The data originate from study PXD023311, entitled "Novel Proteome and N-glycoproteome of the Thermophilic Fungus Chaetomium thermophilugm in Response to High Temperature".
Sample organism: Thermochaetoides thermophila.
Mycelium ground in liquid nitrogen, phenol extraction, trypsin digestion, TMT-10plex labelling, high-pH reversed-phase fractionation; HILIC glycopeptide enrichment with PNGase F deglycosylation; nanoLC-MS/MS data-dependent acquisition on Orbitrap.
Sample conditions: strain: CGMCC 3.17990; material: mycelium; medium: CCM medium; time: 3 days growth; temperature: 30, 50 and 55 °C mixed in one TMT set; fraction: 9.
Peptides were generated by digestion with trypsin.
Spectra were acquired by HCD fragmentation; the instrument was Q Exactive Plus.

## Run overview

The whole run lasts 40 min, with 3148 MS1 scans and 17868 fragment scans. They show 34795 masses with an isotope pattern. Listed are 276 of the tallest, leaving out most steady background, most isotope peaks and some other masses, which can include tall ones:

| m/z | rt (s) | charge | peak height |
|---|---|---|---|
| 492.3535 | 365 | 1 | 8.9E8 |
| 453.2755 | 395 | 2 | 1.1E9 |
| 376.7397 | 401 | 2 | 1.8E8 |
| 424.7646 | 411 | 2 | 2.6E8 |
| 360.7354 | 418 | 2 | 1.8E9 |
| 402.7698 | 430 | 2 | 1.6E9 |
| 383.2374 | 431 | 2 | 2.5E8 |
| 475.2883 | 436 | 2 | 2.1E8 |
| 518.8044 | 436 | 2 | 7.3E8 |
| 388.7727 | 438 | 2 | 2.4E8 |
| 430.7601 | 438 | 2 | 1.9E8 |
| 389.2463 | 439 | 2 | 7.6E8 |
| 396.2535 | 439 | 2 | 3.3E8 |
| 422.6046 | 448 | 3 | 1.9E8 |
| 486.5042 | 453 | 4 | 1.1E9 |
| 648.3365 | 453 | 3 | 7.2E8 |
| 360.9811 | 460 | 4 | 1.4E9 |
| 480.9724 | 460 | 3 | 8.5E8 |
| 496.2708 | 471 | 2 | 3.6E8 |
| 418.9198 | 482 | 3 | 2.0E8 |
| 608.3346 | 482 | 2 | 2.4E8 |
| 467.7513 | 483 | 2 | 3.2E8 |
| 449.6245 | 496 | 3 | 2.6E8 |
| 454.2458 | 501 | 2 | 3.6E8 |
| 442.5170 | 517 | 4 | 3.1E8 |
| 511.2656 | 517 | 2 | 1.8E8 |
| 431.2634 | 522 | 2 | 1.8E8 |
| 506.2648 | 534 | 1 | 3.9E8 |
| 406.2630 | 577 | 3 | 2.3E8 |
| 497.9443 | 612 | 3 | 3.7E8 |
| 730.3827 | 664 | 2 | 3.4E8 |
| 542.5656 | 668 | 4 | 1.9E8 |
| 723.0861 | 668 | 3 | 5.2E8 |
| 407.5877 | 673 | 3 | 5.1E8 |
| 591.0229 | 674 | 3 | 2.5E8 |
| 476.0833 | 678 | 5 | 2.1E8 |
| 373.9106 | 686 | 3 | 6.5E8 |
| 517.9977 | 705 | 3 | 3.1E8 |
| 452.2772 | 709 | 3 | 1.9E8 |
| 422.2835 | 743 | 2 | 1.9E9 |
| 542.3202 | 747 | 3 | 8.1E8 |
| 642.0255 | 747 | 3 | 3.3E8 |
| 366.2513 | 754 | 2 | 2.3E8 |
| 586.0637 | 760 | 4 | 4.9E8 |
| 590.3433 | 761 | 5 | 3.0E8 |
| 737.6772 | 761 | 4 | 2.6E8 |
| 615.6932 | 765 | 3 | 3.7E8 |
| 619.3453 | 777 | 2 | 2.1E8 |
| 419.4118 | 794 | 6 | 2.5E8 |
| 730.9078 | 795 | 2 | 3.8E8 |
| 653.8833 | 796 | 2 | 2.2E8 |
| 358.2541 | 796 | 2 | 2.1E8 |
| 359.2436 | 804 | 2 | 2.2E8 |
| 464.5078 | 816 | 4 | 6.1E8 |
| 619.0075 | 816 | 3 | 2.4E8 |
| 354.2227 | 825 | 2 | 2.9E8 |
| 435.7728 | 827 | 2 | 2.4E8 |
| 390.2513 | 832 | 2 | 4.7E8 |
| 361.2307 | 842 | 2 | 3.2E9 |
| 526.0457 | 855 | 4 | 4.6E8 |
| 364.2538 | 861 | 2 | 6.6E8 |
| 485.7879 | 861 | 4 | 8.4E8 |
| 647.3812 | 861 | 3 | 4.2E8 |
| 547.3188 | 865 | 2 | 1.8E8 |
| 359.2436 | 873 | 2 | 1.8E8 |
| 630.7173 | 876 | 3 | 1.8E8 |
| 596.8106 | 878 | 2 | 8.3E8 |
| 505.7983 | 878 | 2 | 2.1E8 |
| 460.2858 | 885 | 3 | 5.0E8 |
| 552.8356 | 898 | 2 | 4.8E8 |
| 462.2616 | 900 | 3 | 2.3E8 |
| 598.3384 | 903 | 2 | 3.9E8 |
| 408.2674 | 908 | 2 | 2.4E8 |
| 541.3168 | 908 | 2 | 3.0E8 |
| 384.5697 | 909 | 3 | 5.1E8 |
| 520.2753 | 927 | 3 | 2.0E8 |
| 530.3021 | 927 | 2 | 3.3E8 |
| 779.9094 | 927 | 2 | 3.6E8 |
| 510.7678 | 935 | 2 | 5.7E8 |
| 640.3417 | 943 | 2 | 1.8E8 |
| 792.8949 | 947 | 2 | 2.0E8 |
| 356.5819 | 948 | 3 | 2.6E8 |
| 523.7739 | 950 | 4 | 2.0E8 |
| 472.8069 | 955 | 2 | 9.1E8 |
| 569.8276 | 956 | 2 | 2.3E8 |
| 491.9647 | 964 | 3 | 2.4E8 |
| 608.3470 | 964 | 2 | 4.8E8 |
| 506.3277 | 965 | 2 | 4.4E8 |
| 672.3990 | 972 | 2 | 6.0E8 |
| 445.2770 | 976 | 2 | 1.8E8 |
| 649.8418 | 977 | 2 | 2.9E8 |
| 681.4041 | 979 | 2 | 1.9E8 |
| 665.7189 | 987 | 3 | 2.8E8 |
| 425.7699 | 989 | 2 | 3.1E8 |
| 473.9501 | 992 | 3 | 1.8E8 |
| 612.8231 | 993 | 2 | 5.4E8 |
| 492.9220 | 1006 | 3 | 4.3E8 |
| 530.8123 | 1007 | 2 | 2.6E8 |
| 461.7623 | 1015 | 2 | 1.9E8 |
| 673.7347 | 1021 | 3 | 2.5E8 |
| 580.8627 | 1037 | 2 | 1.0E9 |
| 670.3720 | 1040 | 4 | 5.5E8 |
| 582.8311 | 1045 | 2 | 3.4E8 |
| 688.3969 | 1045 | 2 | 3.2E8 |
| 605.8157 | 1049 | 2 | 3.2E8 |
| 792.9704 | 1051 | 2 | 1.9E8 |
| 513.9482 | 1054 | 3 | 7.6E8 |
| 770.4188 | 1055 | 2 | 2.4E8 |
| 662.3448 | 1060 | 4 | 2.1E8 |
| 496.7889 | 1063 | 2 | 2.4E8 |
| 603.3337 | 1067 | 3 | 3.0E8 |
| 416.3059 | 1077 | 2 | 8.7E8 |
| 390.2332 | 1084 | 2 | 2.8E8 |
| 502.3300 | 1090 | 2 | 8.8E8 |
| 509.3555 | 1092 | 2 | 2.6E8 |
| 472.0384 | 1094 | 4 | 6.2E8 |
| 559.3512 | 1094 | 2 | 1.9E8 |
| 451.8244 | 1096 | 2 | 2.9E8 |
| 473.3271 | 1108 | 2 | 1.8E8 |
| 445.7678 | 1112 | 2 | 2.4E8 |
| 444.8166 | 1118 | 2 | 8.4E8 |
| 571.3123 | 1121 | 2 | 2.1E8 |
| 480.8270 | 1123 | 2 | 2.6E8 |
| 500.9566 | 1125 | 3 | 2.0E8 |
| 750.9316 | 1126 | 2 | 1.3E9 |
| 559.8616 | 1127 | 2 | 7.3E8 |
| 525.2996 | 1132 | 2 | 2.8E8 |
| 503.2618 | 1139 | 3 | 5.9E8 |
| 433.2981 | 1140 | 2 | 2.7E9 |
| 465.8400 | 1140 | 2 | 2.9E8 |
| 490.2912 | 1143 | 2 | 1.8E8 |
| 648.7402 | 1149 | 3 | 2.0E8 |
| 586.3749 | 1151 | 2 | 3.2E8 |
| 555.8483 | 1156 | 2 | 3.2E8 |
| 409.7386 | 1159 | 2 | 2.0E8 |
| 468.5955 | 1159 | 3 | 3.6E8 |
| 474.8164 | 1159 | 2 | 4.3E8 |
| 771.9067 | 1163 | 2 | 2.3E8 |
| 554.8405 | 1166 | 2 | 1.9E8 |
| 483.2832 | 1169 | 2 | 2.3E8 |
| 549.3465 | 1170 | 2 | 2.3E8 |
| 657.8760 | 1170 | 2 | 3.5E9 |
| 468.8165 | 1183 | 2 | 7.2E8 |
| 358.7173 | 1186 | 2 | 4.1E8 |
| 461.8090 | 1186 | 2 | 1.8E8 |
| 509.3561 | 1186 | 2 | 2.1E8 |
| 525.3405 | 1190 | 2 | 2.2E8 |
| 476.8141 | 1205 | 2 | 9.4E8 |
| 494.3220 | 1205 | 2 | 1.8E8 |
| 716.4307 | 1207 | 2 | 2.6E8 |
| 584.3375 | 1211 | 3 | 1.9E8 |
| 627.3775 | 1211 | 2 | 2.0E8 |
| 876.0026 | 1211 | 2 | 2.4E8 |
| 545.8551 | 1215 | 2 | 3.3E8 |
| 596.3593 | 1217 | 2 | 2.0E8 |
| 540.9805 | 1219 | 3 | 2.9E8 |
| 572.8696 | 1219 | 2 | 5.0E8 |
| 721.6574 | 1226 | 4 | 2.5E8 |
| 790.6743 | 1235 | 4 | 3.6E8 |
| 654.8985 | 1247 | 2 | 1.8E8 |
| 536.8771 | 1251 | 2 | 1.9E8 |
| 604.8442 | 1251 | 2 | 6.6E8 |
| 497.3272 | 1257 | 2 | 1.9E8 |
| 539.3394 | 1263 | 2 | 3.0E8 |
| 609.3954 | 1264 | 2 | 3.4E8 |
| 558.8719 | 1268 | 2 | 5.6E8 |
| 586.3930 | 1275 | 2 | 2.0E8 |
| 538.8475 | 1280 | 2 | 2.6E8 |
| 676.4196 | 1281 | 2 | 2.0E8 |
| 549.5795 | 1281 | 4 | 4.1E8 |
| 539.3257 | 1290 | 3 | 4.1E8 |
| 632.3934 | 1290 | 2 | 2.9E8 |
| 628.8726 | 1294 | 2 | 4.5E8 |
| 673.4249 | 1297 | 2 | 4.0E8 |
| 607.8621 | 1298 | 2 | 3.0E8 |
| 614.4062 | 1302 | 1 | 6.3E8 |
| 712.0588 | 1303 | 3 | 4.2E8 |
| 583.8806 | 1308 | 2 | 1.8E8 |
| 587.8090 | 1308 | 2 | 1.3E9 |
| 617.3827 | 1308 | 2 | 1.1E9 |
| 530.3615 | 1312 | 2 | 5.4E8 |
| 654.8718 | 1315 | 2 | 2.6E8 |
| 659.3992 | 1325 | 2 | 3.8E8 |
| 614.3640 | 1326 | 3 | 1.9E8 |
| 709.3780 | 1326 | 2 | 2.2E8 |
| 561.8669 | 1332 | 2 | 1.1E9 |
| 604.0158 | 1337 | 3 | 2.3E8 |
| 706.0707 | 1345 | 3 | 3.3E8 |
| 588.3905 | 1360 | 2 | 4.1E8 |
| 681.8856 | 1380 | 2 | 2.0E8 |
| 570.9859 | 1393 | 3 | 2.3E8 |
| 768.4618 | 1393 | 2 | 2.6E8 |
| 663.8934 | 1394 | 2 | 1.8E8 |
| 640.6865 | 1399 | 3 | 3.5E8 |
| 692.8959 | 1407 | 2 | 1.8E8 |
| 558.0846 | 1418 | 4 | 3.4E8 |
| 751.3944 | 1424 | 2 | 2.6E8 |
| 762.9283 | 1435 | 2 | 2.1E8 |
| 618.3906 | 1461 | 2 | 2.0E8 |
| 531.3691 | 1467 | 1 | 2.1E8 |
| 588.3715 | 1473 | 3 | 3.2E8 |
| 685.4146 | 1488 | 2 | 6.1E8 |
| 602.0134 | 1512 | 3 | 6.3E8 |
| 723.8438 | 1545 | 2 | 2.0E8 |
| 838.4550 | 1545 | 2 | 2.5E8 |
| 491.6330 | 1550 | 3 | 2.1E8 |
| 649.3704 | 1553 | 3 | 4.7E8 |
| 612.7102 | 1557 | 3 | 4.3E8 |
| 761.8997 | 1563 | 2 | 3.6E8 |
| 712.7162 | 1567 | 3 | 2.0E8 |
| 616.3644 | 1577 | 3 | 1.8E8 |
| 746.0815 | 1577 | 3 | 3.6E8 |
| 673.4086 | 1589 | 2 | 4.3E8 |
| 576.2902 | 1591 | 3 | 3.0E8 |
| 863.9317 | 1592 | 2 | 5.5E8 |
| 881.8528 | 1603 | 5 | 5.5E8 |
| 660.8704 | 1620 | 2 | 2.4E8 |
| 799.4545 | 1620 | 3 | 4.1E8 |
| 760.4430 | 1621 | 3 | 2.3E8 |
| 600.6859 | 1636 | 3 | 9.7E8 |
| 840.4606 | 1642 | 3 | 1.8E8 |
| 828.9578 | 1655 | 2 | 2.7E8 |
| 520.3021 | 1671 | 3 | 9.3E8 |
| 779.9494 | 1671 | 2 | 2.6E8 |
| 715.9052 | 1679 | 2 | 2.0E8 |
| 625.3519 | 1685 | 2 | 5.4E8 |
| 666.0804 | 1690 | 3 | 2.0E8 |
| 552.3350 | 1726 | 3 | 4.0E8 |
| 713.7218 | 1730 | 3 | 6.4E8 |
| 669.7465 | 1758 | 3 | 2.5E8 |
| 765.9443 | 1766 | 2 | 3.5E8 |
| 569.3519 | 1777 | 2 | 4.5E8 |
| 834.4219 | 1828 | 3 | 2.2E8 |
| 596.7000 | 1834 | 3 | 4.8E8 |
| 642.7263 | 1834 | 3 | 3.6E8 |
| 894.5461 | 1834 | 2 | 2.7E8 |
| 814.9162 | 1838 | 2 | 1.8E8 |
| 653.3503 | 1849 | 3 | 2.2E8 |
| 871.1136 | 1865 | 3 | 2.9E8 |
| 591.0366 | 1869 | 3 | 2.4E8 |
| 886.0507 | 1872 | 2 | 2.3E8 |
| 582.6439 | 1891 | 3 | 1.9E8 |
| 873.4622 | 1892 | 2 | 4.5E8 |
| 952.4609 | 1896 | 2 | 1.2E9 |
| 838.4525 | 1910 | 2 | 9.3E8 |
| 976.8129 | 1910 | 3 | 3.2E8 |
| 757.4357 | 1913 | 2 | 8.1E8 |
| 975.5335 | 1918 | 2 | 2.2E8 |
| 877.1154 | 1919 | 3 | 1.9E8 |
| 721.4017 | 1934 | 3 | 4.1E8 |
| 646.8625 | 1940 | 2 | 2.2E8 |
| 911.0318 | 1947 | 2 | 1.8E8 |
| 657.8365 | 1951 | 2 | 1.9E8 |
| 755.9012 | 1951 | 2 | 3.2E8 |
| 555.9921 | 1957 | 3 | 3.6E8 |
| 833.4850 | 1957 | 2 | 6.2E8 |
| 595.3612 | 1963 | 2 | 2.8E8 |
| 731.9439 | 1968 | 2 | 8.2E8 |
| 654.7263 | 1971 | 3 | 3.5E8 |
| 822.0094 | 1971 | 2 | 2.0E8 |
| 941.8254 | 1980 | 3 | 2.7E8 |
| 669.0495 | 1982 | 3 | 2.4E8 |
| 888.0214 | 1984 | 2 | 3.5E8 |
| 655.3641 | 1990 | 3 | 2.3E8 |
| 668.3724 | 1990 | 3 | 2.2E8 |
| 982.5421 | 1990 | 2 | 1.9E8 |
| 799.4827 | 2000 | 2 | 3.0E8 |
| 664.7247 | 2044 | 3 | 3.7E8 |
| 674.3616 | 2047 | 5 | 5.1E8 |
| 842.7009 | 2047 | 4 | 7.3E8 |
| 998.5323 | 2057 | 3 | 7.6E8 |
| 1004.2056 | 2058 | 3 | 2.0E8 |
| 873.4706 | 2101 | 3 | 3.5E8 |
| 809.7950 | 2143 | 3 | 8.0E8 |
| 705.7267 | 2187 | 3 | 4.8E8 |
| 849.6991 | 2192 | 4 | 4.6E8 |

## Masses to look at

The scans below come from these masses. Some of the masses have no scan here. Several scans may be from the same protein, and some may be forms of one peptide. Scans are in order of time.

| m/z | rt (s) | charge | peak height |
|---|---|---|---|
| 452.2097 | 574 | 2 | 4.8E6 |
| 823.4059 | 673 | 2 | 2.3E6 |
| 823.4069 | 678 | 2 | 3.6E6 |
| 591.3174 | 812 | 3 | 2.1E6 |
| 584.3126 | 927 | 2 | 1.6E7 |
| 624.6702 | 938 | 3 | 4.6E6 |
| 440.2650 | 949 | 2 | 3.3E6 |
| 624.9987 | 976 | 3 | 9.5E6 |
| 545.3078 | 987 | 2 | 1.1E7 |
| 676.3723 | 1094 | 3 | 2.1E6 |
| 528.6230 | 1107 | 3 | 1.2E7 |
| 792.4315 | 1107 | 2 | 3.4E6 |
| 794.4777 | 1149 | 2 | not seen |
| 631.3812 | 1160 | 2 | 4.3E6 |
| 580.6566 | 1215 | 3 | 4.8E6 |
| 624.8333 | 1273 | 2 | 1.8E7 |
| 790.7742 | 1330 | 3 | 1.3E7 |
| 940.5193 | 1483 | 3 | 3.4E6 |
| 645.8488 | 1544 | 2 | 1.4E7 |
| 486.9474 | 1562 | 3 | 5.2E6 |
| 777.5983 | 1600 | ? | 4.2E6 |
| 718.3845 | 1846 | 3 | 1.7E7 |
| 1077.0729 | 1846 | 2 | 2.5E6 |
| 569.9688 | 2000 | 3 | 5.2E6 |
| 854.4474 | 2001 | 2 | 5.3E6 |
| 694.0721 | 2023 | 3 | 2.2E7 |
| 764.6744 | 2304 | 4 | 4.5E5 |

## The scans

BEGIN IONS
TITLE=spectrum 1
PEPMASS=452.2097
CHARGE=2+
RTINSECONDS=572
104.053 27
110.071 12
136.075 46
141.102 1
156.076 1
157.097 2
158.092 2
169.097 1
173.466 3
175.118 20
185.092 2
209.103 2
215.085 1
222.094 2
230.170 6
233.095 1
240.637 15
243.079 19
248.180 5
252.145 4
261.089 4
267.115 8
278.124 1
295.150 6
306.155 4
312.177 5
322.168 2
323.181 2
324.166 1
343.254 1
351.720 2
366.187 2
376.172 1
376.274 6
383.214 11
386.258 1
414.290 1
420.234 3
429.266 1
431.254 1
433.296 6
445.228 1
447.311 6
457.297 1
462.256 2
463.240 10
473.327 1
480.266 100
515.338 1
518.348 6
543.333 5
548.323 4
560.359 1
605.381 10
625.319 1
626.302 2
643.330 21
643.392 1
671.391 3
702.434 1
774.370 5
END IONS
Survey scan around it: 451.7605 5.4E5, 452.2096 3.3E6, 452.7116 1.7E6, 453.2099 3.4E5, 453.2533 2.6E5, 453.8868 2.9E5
Annotation: y(1) 175.118; y(2) 312.177; y(3) 383.214; y(4) 480.266; y(4) 2+ 240.637; y(5) 643.330; y(5) 2+ 322.168; y(6) 774.370; b(2) 261.089; y(1)-NH3 158.092; y(2)-NH3 295.150; y(3)-NH3 366.187; y(4)-H2O 462.256; y(4)-NH3 463.240; y(5)-NH3 626.302; b(2)-H2O 243.079; a(2) 233.095; internal PA-CO 141.102; internal PA 169.097; internal AH 209.103; internal PAH 306.155; imm(M) 104.053; imm(H) 110.071; imm(Y) 136.075
Peptide candidates:
* (+42.01)-SMYPAHR: 0.99

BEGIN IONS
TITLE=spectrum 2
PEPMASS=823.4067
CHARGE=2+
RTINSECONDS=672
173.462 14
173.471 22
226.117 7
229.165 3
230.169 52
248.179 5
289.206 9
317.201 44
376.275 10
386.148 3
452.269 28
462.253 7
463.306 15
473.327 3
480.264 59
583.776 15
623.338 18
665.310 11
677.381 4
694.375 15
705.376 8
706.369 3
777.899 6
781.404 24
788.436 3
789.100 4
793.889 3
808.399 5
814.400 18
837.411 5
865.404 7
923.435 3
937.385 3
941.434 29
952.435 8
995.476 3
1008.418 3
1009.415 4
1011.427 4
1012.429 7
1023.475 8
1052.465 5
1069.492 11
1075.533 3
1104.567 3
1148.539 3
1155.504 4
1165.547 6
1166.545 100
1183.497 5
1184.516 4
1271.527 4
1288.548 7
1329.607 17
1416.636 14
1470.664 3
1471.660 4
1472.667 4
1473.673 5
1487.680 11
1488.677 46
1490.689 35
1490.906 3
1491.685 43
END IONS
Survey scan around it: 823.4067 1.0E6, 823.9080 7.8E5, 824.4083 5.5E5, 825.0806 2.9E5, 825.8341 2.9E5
Annotation: y(1) 376.275; y(2) 463.306; y(3) 623.338; y(4) 694.375; y(5) 781.404; y(6) 941.434; y(7) 1069.492; y(8) 1166.545; y(8) 2+ 583.776; y(9) 1329.607; y(9) 2+ 665.310; b(1) 317.201; b(2) 480.264; b(4) 705.376; b(5) 865.404; b(6) 952.435; b(7) 1023.475; b(8) 1183.497; y(7)-NH3 1052.465; y(8)-H2O 1148.539; b(2)-H2O 462.253; a(1) 289.206; a(2) 452.269; a(4) 677.381; a(5) 837.411; a(7) 995.476; a(8) 1155.504; p-H2O 2+ 814.400; internal PQ 226.117; internal PQC(+57.02) 386.148; intact tag 230.169
Peptide candidates:
* (+229.16)-SYPQC(+57.02)SAC(+57.02)SK(+229.16): 0.99

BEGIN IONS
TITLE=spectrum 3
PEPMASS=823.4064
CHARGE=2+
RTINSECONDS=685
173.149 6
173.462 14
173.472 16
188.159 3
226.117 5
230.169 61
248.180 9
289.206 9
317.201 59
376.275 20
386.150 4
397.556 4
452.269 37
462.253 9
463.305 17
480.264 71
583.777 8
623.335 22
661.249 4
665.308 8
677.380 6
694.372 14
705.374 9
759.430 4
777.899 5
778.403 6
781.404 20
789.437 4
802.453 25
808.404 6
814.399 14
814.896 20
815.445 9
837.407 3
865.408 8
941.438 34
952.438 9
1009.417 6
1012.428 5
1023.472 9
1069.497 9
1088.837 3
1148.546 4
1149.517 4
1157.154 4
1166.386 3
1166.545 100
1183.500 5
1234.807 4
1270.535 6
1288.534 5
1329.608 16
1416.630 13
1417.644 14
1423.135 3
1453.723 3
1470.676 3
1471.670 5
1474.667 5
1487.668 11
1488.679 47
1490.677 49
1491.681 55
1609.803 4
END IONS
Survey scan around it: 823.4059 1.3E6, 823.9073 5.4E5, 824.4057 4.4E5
The same precursor as scan 2 and at about the same time. Recurring here: scan 2's y(4), y(5), y(6), y(7), y(8), y(8) 2+, y(9) and y(9) 2+.
Annotation: y(1) 376.275; y(2) 463.305; y(3) 623.335; y(4) 694.372; y(5) 781.404; y(6) 941.438; y(7) 1069.497; y(8) 1166.545; y(8) 2+ 583.777; y(9) 1329.608; y(9) 2+ 665.308; b(1) 317.201; b(2) 480.264; b(4) 705.374; b(5) 865.408; b(6) 952.438; b(7) 1023.472; b(8) 1183.500; b(9) 1270.535; y(8)-NH3 1149.517; b(2)-H2O 462.253; a(1) 289.206; a(2) 452.269; a(4) 677.380; a(5) 837.407; p-H2O 2+ 814.399; p-NH3 2+ 814.896; internal PQ 226.117; internal PQC(+57.02) 386.150; intact tag 230.169
Peptide candidates:
* (+229.16)-SYPQC(+57.02)SAC(+57.02)SK(+229.16): 0.99

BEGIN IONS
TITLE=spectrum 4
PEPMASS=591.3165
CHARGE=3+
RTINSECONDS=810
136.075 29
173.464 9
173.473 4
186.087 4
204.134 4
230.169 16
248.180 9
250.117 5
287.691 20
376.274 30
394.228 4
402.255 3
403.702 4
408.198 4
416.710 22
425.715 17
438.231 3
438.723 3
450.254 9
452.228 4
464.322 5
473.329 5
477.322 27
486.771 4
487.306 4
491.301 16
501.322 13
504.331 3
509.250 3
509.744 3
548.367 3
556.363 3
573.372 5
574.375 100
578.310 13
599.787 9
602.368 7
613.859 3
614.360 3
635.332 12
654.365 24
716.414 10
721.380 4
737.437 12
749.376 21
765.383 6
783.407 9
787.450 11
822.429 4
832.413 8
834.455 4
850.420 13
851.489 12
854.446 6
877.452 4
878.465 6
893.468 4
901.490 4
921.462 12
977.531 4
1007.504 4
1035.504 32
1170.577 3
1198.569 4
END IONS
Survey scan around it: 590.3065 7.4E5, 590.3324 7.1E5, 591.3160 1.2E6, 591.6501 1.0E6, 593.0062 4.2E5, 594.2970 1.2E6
Annotation: y(1) 376.274; y(2) 477.322; y(3) 574.375; y(3) 2+ 287.691; y(4) 737.437; b(2) 450.254; b(3) 578.310; b(4) 635.332; b(5) 749.376; b(6) 850.420; b(7) 921.462; b(8) 1035.504; b(9) 1198.569; y(3)-H2O 556.363; y(5)-NH3 834.455; b(6)-H2O 832.413; a(5) 721.380; a(6) 822.429; a(7) 893.468; a(8) 1007.504; a(9) 1170.577; internal QG 186.087; imm(Y) 136.075; intact tag 230.169
Peptide candidates:
* (+229.16)-GYQGNTANYPTK(+229.16): 0.99

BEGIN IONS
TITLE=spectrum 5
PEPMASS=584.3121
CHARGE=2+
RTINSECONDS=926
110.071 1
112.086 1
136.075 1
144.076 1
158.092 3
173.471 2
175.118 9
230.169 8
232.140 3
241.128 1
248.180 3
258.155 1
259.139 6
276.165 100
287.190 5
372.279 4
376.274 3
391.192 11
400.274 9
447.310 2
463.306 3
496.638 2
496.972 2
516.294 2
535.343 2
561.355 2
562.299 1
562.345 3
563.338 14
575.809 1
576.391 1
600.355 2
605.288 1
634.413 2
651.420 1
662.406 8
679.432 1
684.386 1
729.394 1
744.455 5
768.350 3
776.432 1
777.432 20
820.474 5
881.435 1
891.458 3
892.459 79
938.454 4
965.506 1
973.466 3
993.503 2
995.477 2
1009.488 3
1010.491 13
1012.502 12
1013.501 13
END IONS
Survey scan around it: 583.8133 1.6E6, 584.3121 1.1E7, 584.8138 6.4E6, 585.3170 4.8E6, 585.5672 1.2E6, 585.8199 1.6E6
Annotation: y(1) 175.118; y(2) 276.165; y(3) 391.192; y(5) 605.288; y(6) 768.350; y(7) 881.435; b(1) 287.190; b(2) 400.274; b(3) 563.338; b(4) 662.406; b(5) 777.432; b(6) 892.459; b(7) 993.503; y(1)-NH3 158.092; y(2)-H2O 258.155; y(2)-NH3 259.139; a(2) 372.279; a(3) 535.343; a(4) 634.413; a(7) 965.506; imm(R-NH3) 112.086; imm(Y) 136.075; intact tag 230.169
Peptide candidates:
* (+229.16)-GLYVDDTR: 0.99

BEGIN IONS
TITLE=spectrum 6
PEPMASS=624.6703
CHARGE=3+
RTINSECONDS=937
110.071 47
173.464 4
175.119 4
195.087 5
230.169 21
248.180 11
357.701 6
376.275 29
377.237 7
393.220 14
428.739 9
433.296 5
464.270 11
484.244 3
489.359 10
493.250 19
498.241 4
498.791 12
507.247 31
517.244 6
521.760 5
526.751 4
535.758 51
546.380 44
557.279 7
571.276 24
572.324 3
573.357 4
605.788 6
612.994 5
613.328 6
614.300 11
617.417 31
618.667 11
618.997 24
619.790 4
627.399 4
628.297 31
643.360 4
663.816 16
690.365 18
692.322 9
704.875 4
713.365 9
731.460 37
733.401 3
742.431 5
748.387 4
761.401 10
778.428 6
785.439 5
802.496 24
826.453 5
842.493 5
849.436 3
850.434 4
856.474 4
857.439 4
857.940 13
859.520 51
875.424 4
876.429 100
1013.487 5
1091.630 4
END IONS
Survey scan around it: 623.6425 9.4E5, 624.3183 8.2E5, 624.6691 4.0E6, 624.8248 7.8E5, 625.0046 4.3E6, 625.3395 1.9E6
Annotation: y(1) 376.275; y(2) 489.359; y(3) 546.380; y(4) 617.417; y(5) 731.460; y(6) 802.496; y(7) 859.520; y(8) 2+ 498.791; y(12) 2+ 704.875; y(13) 2+ 748.387; b(1) 377.237; b(2) 464.270; b(4) 690.365; b(5) 761.401; b(6) 876.429; b(7) 1013.487; b(7) 2+ 507.247; b(8) 2+ 535.758; b(9) 2+ 571.276; b(10) 2+ 628.297; b(11) 2+ 663.816; b(12) 2+ 692.322; y(7)-NH3 842.493; b(7)-H2O 2+ 498.241; b(8)-H2O 2+ 526.751; b(10)-NH3 2+ 619.790; p-H2O 3+ 618.667; p-NH3 3+ 618.997; internal HG 195.087; imm(H) 110.071; intact tag 230.169
Peptide candidates:
* (+229.16)-FSPEADHGANAGLK(+229.16): 0.99

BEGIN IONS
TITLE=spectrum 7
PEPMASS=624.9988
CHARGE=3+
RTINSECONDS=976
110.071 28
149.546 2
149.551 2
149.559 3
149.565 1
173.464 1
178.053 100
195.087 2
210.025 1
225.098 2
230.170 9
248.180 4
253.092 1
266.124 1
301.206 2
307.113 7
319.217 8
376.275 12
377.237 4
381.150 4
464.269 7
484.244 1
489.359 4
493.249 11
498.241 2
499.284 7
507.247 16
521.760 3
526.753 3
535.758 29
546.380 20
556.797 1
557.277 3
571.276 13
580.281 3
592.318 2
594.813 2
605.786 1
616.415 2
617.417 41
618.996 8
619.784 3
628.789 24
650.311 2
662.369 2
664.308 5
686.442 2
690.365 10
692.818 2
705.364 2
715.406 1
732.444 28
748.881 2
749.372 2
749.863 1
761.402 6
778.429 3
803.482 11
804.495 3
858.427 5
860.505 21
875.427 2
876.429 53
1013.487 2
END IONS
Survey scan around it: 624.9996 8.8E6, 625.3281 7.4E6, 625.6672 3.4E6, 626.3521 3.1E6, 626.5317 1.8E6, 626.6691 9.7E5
Compared with scan 6, the neutral mass is about 0.99 Da heavier. The peaks in common include that scan's b(7), b(7) 2+, b(8) 2+, b(9) 2+, y(1), y(2), y(3) and y(4). Moved by the same mass, divided by the ion's charge: that scan's b(10) 2+ to 628.789, b(11) 2+ to 664.308, b(12) 2+ to 692.818, y(5) to 732.444, y(6) to 803.482.
Annotation: y(1) 376.275; y(2) 489.359; y(3) 546.380; y(4) 617.417; y(5) 732.444; y(6) 803.482; y(7) 860.505; y(8) 2+ 499.284; y(9) 2+ 556.797; y(10) 2+ 592.318; y(12) 2+ 705.364; y(13) 2+ 748.881; b(1) 377.237; b(2) 464.269; b(4) 690.365; b(5) 761.402; b(6) 876.429; b(7) 1013.487; b(7) 2+ 507.247; b(8) 2+ 535.758; b(9) 2+ 571.276; b(10) 2+ 628.789; b(11) 2+ 664.308; b(12) 2+ 692.818; b(7)-H2O 2+ 498.241; b(8)-H2O 2+ 526.753; b(10)-H2O 2+ 619.784; a(4) 662.369; p-H2O 3+ 618.996; internal HG 195.087; internal DH-CO 225.098; internal DH 253.092; internal HGA 266.124; internal ADHG 381.150; imm(H) 110.071; intact tag 230.170
Peptide candidates:
* (+229.16)-FSPEADHGAN(+0.98)AGLK(+229.16): 0.99

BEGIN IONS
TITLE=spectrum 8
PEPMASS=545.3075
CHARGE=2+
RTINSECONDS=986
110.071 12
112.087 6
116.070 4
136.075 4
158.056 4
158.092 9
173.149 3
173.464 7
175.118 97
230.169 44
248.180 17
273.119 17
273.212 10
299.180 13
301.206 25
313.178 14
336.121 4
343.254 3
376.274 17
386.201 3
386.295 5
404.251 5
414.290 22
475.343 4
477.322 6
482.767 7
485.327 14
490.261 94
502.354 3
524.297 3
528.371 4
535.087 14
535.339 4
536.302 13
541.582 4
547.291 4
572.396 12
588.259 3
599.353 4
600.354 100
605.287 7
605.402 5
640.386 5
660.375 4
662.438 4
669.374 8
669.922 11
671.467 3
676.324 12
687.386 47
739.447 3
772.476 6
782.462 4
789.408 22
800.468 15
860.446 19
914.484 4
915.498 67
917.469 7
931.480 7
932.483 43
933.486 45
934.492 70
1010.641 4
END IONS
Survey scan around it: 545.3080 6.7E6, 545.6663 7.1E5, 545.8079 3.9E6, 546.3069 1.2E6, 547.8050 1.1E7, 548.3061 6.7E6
Annotation: y(1) 175.118; y(4) 490.261; y(5) 605.287; y(6) 676.324; y(7) 789.408; b(1) 301.206; b(2) 414.290; b(3) 485.327; b(4) 600.354; b(5) 687.386; b(6) 800.468; b(7) 915.498; y(1)-NH3 158.092; y(2)-NH3 273.119; y(3)-NH3 386.201; y(5)-NH3 588.259; b(5)-H2O 669.374; b(6)-H2O 782.462; a(1) 273.212; a(2) 386.295; a(6) 772.476; p-H2O 2+ 536.302; imm(R-NH3) 112.087; intact tag 230.169
Peptide candidates:
* (+229.16)-ALADSLDR: 0.99

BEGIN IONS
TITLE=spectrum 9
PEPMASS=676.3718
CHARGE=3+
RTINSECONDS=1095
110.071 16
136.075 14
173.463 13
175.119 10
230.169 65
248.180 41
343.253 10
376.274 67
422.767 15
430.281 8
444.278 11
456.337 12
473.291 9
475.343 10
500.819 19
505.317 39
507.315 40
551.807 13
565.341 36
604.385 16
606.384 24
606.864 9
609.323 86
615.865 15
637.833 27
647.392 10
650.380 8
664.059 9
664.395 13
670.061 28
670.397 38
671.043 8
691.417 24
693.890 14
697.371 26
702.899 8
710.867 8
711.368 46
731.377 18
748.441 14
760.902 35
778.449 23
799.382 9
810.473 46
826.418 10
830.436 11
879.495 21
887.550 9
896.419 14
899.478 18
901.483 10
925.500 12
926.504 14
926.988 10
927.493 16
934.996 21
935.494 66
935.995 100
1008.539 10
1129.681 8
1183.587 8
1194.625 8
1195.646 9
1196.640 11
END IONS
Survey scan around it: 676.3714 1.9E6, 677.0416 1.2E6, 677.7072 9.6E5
Annotation: y(1) 376.274; y(2) 507.315; y(3) 606.384; y(5) 810.473; y(6) 925.500; y(8) 1183.587; b(4) 2+ 422.767; b(6) 2+ 551.807; b(7) 2+ 609.323; b(8) 2+ 637.833; b(9) 2+ 711.368; b(10) 2+ 760.902; b(11) 2+ 826.418; intact tag 230.169; y(6) 13C 926.504
Peptide candidates:
* (+229.16)-GK(+229.16)AEEEDGFVMK(+229.16): 0.99

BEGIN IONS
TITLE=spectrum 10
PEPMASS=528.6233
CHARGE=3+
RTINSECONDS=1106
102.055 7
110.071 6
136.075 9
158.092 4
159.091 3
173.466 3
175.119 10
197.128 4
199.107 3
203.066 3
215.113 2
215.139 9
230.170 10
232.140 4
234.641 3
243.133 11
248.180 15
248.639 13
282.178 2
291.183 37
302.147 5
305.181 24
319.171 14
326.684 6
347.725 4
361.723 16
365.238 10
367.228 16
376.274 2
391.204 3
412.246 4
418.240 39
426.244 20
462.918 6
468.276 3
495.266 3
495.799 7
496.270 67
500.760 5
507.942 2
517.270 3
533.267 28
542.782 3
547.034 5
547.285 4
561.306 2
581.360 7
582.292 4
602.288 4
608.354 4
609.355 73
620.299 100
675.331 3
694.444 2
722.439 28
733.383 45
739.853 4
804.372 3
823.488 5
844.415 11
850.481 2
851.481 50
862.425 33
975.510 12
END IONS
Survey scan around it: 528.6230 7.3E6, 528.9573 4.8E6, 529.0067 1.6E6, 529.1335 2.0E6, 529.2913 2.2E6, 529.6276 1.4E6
Annotation: y(1) 175.119; y(2) 232.140; y(3) 319.171; y(4) 418.240; y(5) 533.267; y(6) 620.299; y(7) 733.383; y(8) 862.425; y(9) 975.510; b(1) 367.228; b(2) 496.270; b(2) 2+ 248.639; b(3) 609.355; b(3) 2+ 305.181; b(4) 722.439; b(4) 2+ 361.723; b(5) 851.481; b(5) 2+ 426.244; y(1)-NH3 158.092; y(2)-NH3 215.113; y(3)-NH3 302.147; y(6)-H2O 602.288; y(8)-H2O 844.415; a(2) 468.276; a(3) 581.360; a(4) 694.444; a(5) 823.488; internal SD 203.066; internal EI-CO 215.139; internal EI 243.133; imm(E) 102.055; imm(H) 110.071; intact tag 230.170
Peptide candidates:
* (+229.16)-HEILEISDVSGR: 0.99

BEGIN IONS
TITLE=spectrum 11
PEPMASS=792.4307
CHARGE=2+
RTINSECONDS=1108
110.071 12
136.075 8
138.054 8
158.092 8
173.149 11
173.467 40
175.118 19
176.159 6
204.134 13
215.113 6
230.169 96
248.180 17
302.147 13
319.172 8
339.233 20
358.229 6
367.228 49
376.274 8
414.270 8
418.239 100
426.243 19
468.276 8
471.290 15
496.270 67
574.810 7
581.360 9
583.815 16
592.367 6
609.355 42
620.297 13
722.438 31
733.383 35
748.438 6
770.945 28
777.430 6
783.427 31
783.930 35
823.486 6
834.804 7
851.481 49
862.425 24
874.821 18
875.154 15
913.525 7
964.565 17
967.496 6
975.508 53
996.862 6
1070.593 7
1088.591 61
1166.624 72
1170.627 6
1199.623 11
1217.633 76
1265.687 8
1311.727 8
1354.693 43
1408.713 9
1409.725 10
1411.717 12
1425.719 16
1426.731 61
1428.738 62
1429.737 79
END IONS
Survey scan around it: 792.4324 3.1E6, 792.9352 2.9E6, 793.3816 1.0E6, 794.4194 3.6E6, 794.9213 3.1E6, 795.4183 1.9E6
The same neutral mass as scan 10, in a different charge state and at about the same time. The peaks in common include that scan's b(5), y(1), y(3), y(4), y(6), y(7), y(8) and y(9).
Annotation: y(1) 175.118; y(3) 319.172; y(4) 418.239; y(6) 620.297; y(7) 733.383; y(8) 862.425; y(9) 975.508; y(10) 1088.591; y(11) 1217.633; b(1) 367.228; b(2) 496.270; b(3) 609.355; b(4) 722.438; b(5) 851.481; b(6) 964.565; b(8) 1166.624; b(8) 2+ 583.815; b(9) 1265.687; y(1)-NH3 158.092; y(2)-NH3 215.113; y(3)-NH3 302.147; y(11)-H2O 1199.623; b(8)-H2O 2+ 574.810; a(1) 339.233; a(2) 468.276; a(3) 581.360; a(5) 823.486; p-H2O 2+ 783.427; imm(H) 110.071; intact tag 230.169; p-H2O 2+ 13C 783.930
Peptide candidates:
* (+229.16)-HEILEISDVSGR: 0.99

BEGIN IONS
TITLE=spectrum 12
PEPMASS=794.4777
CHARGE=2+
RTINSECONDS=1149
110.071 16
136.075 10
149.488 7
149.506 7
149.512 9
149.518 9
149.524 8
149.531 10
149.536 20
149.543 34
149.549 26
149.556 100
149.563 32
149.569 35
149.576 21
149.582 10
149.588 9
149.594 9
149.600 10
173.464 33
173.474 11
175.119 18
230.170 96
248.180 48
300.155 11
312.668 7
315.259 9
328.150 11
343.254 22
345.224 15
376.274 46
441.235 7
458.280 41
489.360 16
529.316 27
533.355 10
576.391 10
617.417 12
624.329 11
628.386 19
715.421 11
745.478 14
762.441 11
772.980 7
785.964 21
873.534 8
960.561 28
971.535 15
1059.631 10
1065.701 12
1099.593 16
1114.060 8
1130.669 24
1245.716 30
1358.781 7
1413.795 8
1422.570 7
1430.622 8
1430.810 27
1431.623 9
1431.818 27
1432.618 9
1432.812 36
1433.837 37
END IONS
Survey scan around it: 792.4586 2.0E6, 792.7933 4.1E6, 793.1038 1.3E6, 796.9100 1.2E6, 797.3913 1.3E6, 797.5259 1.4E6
Annotation: y(1) 376.274; y(2) 489.360; y(3) 617.417; y(4) 745.478; y(5) 873.534; y(6) 960.561; y(7) 1059.631; y(8) 1130.669; b(1) 343.254; b(2) 458.280; b(3) 529.316; b(4) 628.386; b(5) 715.421; b(7) 971.535; b(8) 1099.593; a(1) 315.259; p-NH3 2+ 785.964; intact tag 230.170
Peptide candidates:
* (+229.16)-LDAVSQQQLK(+229.16): 0.99

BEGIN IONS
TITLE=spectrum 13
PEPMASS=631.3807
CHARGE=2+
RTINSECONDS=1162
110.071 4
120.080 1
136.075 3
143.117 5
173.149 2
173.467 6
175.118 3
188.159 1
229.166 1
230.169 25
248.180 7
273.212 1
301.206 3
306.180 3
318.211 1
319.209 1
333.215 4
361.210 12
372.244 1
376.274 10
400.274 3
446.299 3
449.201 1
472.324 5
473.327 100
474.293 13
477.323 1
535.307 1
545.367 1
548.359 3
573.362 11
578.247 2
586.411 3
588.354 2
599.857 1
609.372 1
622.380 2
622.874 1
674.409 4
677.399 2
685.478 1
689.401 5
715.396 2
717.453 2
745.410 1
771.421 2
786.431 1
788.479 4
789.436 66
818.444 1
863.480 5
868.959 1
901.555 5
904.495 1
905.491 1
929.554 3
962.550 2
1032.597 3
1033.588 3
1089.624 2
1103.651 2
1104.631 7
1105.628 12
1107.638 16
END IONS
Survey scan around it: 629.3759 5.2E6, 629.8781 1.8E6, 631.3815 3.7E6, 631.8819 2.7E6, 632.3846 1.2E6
Annotation: y(1) 376.274; y(2) 473.327; y(3) 588.354; y(4) 689.401; y(6) 901.555; b(1) 361.210; b(2) 474.293; b(3) 573.362; b(4) 674.409; b(5) 789.436; b(5)-H2O 771.421; a(1) 333.215; a(2) 446.299; a(3) 545.367; p-H2O 2+ 622.380; p-NH3 2+ 622.874; intact tag 230.169
Peptide candidates:
* (+229.16)-MLVTDPK(+229.16): 0.99

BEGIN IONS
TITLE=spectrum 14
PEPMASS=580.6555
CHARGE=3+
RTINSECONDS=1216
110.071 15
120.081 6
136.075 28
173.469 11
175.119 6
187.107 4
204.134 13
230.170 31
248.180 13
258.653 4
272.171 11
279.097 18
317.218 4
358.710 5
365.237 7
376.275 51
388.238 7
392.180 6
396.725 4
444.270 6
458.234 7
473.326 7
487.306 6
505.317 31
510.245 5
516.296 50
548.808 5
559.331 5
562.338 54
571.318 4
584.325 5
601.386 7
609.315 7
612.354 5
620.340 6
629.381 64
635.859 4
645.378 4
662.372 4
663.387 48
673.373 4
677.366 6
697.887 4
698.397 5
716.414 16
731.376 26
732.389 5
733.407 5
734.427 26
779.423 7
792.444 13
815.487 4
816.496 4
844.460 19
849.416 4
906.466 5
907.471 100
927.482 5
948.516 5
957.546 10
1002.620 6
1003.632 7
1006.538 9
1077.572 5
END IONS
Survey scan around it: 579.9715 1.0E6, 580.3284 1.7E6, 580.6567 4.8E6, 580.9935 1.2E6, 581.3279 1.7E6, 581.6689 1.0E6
Annotation: y(1) 376.275; y(2) 505.317; y(3) 562.338; y(4) 663.387; y(5) 734.427; y(7) 948.516; b(2) 388.238; b(3) 516.296; b(4) 629.381; b(5) 792.444; b(6) 907.471; b(7) 1006.538; b(8) 1077.572; y(2)-H2O 487.306; y(4)-H2O 645.378; y(5)-H2O 716.414; y(5)-H2O 2+ 358.710; y(6)-H2O 815.487; b(4)-NH3 612.354; a(4) 601.386; internal YD 279.097; internal IYD 392.180; imm(Y) 136.075; intact tag 230.170
Peptide candidates:
* (+229.16)-SAQIYDVATGEK(+229.16): 0.99

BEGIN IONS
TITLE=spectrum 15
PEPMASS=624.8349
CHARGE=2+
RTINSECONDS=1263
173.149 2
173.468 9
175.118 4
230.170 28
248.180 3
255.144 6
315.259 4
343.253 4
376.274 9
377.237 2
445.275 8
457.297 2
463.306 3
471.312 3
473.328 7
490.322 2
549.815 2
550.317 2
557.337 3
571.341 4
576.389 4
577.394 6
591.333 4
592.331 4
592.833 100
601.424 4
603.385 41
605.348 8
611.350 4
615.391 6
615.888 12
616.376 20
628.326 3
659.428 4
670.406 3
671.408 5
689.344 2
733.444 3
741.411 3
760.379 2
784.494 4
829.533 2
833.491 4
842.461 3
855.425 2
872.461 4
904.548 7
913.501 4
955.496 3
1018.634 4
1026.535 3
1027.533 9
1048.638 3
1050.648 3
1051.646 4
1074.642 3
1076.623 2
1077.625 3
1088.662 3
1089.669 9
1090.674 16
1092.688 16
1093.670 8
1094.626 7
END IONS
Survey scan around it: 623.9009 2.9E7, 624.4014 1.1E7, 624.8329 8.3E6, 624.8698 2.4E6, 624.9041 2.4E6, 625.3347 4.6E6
Annotation: y(1) 175.118; y(5) 557.337; y(7) 872.461; y(2)-NH3 255.144; y(7)-NH3 855.425; b(3)-CH4SO 628.326; b(4)-CH4SO 741.411; b(5)-CH4SO 842.461; b(6)-CH4SO 913.501; p-CH4SO 2+ 592.833; intact tag 230.170
Peptide candidates:
* (+229.16)-M(+15.99)WELTAPR: 0.90

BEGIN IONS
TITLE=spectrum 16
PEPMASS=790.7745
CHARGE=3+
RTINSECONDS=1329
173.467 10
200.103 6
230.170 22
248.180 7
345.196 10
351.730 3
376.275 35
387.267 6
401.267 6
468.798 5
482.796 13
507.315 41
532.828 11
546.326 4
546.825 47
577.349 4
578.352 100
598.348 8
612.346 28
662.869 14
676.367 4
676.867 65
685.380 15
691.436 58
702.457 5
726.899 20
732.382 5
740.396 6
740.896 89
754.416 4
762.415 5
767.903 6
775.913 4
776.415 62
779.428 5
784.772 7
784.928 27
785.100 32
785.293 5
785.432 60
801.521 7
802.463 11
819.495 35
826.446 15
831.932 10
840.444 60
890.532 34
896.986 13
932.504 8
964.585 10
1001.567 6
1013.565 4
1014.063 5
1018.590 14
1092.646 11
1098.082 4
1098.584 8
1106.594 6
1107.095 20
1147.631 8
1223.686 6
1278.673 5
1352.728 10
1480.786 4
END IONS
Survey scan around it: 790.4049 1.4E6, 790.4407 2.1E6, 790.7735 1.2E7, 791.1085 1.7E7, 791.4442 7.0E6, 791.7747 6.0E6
Annotation: y(1) 376.275; y(2) 507.315; y(3) 578.352; y(4) 691.436; y(5) 819.495; y(6) 890.532; y(7) 1018.590; y(8) 1147.631; y(9) 1278.673; y(13) 2+ 1013.565; b(1) 345.196; b(2) 702.457; b(2) 2+ 351.730; b(3) 801.521; b(3) 2+ 401.267; b(4) 964.585; b(4) 2+ 482.796; b(5) 1092.646; b(5) 2+ 546.825; b(6) 1223.686; b(6) 2+ 612.346; b(7) 1352.728; b(7) 2+ 676.867; b(8) 1480.786; b(8) 2+ 740.896; b(9) 2+ 776.415; b(10) 2+ 840.444; b(11) 2+ 896.986; b(12) 2+ 932.504; y(5)-NH3 802.463; y(7)-NH3 1001.567; b(8)-NH3 2+ 732.382; b(9)-NH3 2+ 767.903; b(10)-NH3 2+ 831.932; p-H2O 3+ 784.772; p-NH3 3+ 785.100; internal QA 200.103; intact tag 230.170; p-NH3 3+ 13C 785.432; y(13) 2+ 13C 1014.063
Peptide candidates:
* (+229.16)-DK(+229.16)VYQMEQAQIAMK(+229.16): 0.99

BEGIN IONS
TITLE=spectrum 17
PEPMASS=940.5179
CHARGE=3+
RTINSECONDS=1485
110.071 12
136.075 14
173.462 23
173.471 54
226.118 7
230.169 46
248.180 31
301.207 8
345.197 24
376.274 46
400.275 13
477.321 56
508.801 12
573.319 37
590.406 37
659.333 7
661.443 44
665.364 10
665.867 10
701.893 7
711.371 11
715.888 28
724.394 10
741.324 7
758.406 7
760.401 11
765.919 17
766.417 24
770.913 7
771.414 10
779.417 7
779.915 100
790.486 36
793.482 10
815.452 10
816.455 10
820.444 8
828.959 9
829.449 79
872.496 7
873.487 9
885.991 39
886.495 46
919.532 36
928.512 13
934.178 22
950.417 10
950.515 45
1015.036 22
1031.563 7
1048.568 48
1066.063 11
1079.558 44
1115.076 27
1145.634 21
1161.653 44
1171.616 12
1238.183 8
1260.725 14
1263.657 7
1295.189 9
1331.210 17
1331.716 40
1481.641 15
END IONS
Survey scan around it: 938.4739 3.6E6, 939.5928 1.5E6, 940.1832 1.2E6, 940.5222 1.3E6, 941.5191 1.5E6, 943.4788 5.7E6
Annotation: y(1) 376.274; y(2) 477.321; y(3) 590.406; y(4) 661.443; y(5) 790.486; y(6) 919.532; y(7) 1048.568; y(8) 1161.653; y(9) 1260.725; b(1) 345.197; b(3) 659.333; b(4) 2+ 508.801; b(5) 1145.634; b(5) 2+ 573.319; b(7) 2+ 665.364; b(8) 2+ 715.888; b(9) 2+ 779.915; b(10) 2+ 829.449; b(11) 2+ 885.991; b(12) 2+ 950.515; b(13) 2+ 1015.036; b(14) 2+ 1079.558; b(15) 2+ 1115.076; b(16) 2+ 1171.616; b(9)-H2O 2+ 770.913; b(10)-H2O 2+ 820.444; p-H2O 3+ 934.178; intact tag 230.169; b(7) 2+ 13C 665.867; b(9)-H2O 2+ 13C 771.414; b(11) 2+ 13C 886.495
Peptide candidates:
* (+229.16)-DQWK(+229.16)EPSTQVIEEEAITK(+229.16) isolated at M+1: 0.99

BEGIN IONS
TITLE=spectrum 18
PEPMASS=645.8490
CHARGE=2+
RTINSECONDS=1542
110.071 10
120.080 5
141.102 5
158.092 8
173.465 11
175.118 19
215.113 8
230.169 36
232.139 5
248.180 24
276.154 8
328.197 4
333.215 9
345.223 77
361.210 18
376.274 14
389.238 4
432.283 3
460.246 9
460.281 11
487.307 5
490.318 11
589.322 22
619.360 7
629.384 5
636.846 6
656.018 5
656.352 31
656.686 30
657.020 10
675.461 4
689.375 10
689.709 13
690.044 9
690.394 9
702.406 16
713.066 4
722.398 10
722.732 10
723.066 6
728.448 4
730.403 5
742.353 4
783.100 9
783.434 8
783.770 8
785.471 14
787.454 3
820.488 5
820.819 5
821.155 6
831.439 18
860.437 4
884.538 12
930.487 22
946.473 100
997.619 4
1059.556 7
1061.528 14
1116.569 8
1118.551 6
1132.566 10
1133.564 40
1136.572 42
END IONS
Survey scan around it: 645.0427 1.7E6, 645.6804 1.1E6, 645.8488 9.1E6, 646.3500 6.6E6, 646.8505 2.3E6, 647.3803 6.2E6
Annotation: y(1) 175.118; y(2) 232.139; y(3) 345.223; y(4) 460.246; y(8) 930.487; b(1) 361.210; b(2) 460.281; b(3) 589.322; b(4) 702.406; b(5) 831.439; b(6) 946.473; b(7) 1059.556; b(8) 1116.569; y(1)-NH3 158.092; y(2)-NH3 215.113; y(3)-NH3 328.197; a(1) 333.215; a(2) 432.283; p-H2O 2+ 636.846; intact tag 230.169
Peptide candidates:
* (+229.16)-MVELEDLGR: 0.99

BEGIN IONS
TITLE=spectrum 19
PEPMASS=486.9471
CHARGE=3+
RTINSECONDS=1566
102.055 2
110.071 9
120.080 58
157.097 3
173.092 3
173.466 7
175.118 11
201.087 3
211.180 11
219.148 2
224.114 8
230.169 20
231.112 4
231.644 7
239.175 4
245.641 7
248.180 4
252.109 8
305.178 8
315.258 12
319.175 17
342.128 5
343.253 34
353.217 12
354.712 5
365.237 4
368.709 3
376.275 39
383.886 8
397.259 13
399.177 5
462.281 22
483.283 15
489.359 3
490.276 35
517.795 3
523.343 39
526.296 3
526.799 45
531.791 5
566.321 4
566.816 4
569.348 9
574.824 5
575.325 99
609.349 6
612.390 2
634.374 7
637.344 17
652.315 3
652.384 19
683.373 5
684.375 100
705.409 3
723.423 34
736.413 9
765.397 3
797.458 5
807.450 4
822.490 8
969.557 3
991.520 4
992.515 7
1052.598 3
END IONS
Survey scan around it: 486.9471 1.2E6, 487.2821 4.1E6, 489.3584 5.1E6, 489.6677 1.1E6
Annotation: y(1) 376.275; y(2) 523.343; y(3) 652.384; y(4) 723.423; b(1) 343.253; b(4) 736.413; b(5) 807.450; y(3)-H2O 634.374; y(4)-H2O 705.409; a(1) 315.258; imm(E) 102.055; imm(F) 120.080; intact tag 230.169
Peptide candidates:
* (+229.16)-LYTEAEFK(+229.16): 0.40
* (+229.16)-LYTEEAFK(+229.16): 0.30
Two adjacent residues could be the other way round.

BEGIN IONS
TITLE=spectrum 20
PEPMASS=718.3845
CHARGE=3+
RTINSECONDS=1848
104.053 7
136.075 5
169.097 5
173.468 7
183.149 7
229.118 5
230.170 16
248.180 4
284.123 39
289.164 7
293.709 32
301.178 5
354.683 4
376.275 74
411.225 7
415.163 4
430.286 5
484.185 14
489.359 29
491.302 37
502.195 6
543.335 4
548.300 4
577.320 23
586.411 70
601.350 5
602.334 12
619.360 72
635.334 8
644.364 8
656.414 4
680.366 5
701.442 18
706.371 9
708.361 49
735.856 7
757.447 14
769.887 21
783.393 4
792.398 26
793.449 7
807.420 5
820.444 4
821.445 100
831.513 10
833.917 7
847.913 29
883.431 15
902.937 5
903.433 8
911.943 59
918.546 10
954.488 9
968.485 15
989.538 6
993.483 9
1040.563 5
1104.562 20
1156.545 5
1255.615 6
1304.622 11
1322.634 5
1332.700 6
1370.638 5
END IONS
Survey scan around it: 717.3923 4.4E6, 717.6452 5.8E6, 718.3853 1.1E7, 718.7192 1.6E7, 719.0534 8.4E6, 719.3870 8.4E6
Annotation: y(1) 376.275; y(2) 491.302; y(3) 619.360; y(5) 831.513; y(6) 918.546; y(10) 1332.700; b(2) 430.286; b(3) 577.320; b(4) 708.361; b(5) 821.445; b(7) 989.538; b(8) 1104.562; b(10) 1322.634; y(3)-H2O 601.350; y(3)-NH3 602.334; y(3)-H2O 2+ 301.178; b(4)-CH4SO 644.364; b(5)-CH4SO 757.447; b(8)-CH4SO 1040.563; b(10)-H2O 1304.622; a(4) 680.366; a(5) 793.449; internal PA 169.097; internal PAD 284.123; internal PADM 415.163; internal PADMS 502.195; imm(M) 104.053; intact tag 230.170
Peptide candidates:
* (+229.16)-SLM(+15.99)MLPADMSLVQDK(+229.16): 0.99

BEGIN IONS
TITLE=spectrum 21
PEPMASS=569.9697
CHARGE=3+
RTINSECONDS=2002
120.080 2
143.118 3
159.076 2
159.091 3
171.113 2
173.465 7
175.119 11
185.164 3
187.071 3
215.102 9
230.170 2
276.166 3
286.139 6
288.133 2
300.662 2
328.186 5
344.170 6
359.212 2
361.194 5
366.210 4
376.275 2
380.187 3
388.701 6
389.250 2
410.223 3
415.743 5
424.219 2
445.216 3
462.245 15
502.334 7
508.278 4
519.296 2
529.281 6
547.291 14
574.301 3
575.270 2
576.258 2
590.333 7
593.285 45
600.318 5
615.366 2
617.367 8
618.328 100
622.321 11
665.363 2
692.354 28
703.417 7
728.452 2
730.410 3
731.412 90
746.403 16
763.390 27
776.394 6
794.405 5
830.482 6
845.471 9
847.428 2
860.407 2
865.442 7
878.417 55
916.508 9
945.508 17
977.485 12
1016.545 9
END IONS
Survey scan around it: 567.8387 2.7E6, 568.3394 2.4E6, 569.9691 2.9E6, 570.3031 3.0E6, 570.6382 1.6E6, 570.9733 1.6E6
Annotation: y(1) 175.119; y(2) 361.194; y(3) 462.245; y(4) 593.285; y(5) 692.354; y(6) 763.390; y(7) 878.417; y(8) 977.485; b(1) 359.212; b(3) 547.291; b(4) 618.328; b(5) 731.412; b(6) 830.482; b(7) 945.508; b(8) 1016.545; y(2)-NH3 344.170; y(3)-NH3 445.216; y(4)-H2O 575.270; y(4)-NH3 576.258; y(7)-H2O 860.407; b(3)-H2O 529.281; b(4)-H2O 600.318; a(3) 519.296; a(4) 590.333; a(5) 703.417; internal AV-CO 143.118; internal DA-CO 159.076; internal AV 171.113; internal DA 187.071; internal VD 215.102; internal VDA 286.139; internal TW 288.133; internal LVD 328.186; imm(W) 159.091; intact tag 230.170
Peptide candidates:
* (+229.16)-ESTALVDAVMTWR: 0.99
Further peaks fit a co-eluting peptide: (+229.16)-MFNATAVEDLITR (3+), giving y(2) 276.166; y(3) 389.250; y(4) 502.334; b(2) 508.278; b(3) 622.321; y(6) 746.403; b(5) 794.405; y(7) 845.471; b(6) 865.442; y(8) 916.508

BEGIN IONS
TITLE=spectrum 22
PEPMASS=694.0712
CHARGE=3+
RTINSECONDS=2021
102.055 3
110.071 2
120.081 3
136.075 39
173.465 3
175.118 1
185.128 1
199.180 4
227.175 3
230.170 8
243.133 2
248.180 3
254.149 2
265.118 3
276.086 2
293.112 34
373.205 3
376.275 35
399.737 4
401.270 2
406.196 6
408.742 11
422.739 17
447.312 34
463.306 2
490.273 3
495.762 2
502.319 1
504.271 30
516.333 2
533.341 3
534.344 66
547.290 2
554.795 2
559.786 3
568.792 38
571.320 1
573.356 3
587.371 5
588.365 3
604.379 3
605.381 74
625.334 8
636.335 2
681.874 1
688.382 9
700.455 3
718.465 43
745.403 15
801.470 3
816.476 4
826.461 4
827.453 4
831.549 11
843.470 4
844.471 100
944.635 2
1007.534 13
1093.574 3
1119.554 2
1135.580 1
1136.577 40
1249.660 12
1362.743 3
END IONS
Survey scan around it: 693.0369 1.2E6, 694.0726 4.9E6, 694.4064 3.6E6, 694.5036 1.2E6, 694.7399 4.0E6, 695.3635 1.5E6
Annotation: none
Peptide candidates: unassigned

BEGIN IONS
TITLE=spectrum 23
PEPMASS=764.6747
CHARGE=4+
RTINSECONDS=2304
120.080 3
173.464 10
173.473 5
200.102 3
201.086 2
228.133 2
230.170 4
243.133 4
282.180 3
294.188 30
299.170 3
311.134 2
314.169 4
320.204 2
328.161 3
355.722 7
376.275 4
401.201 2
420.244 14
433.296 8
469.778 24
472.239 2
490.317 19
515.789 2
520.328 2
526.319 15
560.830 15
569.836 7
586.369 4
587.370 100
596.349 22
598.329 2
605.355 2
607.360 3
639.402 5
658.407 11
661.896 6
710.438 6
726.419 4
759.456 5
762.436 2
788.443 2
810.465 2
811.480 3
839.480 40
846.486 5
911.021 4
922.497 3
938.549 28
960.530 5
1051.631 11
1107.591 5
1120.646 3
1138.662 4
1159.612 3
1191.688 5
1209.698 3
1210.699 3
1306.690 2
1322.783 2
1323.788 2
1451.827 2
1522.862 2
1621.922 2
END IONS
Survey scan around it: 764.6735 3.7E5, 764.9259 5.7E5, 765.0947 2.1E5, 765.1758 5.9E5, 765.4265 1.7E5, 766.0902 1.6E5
Annotation: none
Peptide candidates: not identified

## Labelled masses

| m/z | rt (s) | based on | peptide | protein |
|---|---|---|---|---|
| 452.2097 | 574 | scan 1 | (+42.01)-SMYPAHR | Putative transcriptional repressor protein (G0SHJ3) |
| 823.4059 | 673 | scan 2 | (+229.16)-SYPQC(+57.02)SAC(+57.02)SK(+229.16) | Ubiquitin-like modifier-activating enzyme ATG7 (G0SDM2) |
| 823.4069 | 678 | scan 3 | (+229.16)-SYPQC(+57.02)SAC(+57.02)SK(+229.16) | Ubiquitin-like modifier-activating enzyme ATG7 (G0SDM2) |
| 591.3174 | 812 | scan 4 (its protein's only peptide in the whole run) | (+229.16)-GYQGNTANYPTK(+229.16) | GLE2 (rests on one peptide) |
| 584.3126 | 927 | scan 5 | (+229.16)-GLYVDDTR | NUP170 |
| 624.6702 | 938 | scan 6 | (+229.16)-FSPEADHGANAGLK(+229.16) | Peroxidase (G0SBM7) |
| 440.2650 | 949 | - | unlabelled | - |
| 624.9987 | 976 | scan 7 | (+229.16)-FSPEADHGAN(+0.98)AGLK(+229.16) | Peroxidase (G0SBM7) |
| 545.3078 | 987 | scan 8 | (+229.16)-ALADSLDR | Chromosome disjunction protein 3 (G0SEX3) |
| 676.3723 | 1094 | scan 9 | (+229.16)-GK(+229.16)AEEEDGFVMK(+229.16) | Chromosome disjunction protein 3 (G0SEX3) |
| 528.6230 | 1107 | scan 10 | (+229.16)-HEILEISDVSGR | SH3 domain-containing protein (G0S0M9) |
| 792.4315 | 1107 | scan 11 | (+229.16)-HEILEISDVSGR | SH3 domain-containing protein (G0S0M9) |
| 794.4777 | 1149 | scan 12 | (+229.16)-LDAVSQQQLK(+229.16) | NUP170 |
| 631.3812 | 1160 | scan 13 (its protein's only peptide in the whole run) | (+229.16)-MLVTDPK(+229.16) | non-specific serine/threonine protein kinase (G0SA62) (rests on one peptide) |
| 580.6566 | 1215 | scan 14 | (+229.16)-SAQIYDVATGEK(+229.16) | Putative transcriptional repressor protein (G0SHJ3) |
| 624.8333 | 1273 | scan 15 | (+229.16)-M(+15.99)WELTAPR | Putative transcriptional repressor protein (G0SHJ3) |
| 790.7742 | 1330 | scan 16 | (+229.16)-DK(+229.16)VYQMEQAQIAMK(+229.16) | Putative transcriptional repressor protein (G0SHJ3) |
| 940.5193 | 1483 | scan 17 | (+229.16)-DQWK(+229.16)EPSTQVIEEEAITK(+229.16) isolated at M+1 | Chromosome disjunction protein 3 (G0SEX3) |
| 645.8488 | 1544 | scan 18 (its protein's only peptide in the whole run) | (+229.16)-MVELEDLGR | Mitochondrial-processing peptidase subunit alpha (G0S6M9) (rests on one peptide) |
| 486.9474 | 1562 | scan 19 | (+229.16)-LYTEAEFK(+229.16) (only a guess) | - |
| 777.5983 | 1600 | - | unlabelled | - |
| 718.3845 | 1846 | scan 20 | (+229.16)-SLM(+15.99)MLPADMSLVQDK(+229.16) | Peroxidase (G0SBM7) |
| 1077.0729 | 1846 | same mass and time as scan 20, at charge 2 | (+229.16)-SLM(+15.99)MLPADMSLVQDK(+229.16) | Peroxidase (G0SBM7) |
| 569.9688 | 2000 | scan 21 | (+229.16)-ESTALVDAVMTWR | Ubiquitin-like modifier-activating enzyme ATG7 (G0SDM2) |
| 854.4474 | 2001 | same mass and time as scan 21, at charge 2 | (+229.16)-ESTALVDAVMTWR | Ubiquitin-like modifier-activating enzyme ATG7 (G0SDM2) |
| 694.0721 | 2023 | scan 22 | unlabelled | - |
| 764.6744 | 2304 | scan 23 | unlabelled | - |

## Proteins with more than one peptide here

- Scans 1, 14, 15 and 16: 4 peptides of Putative transcriptional repressor protein (CTHT_0070220, G0SHJ3, Chaetomium thermophilum). These scans cover residues 2-8, 61-74, 335-346 and 514-521 of its 624 residues.
- Scans 2, 3 and 21: 2 peptides of Ubiquitin-like modifier-activating enzyme ATG7 (CTHT_0052280, G0SDM2, Chaetomium thermophilum). These scans cover residues 164-176 and 626-635 of its 699 residues.
- Scans 5 and 12: 2 peptides of Nucleoporin NUP170 (NUP170, G0S7B6, Chaetomium thermophilum). These scans cover residues 317-324 and 789-798 of its 1416 residues.
- Scans 6, 7 and 20: 2 peptides of Peroxidase (CTHT_0054130, G0SBM7, Chaetomium thermophilum). These scans cover residues 137-150 and 293-307 of its 355 residues.
- Scans 8, 9 and 17: 3 peptides of Chromosome disjunction protein 3 (CTHT_0060020, G0SEX3, Chaetomium thermophilum). These scans cover residues 321-338, 770-777 and 894-905 of its 986 residues.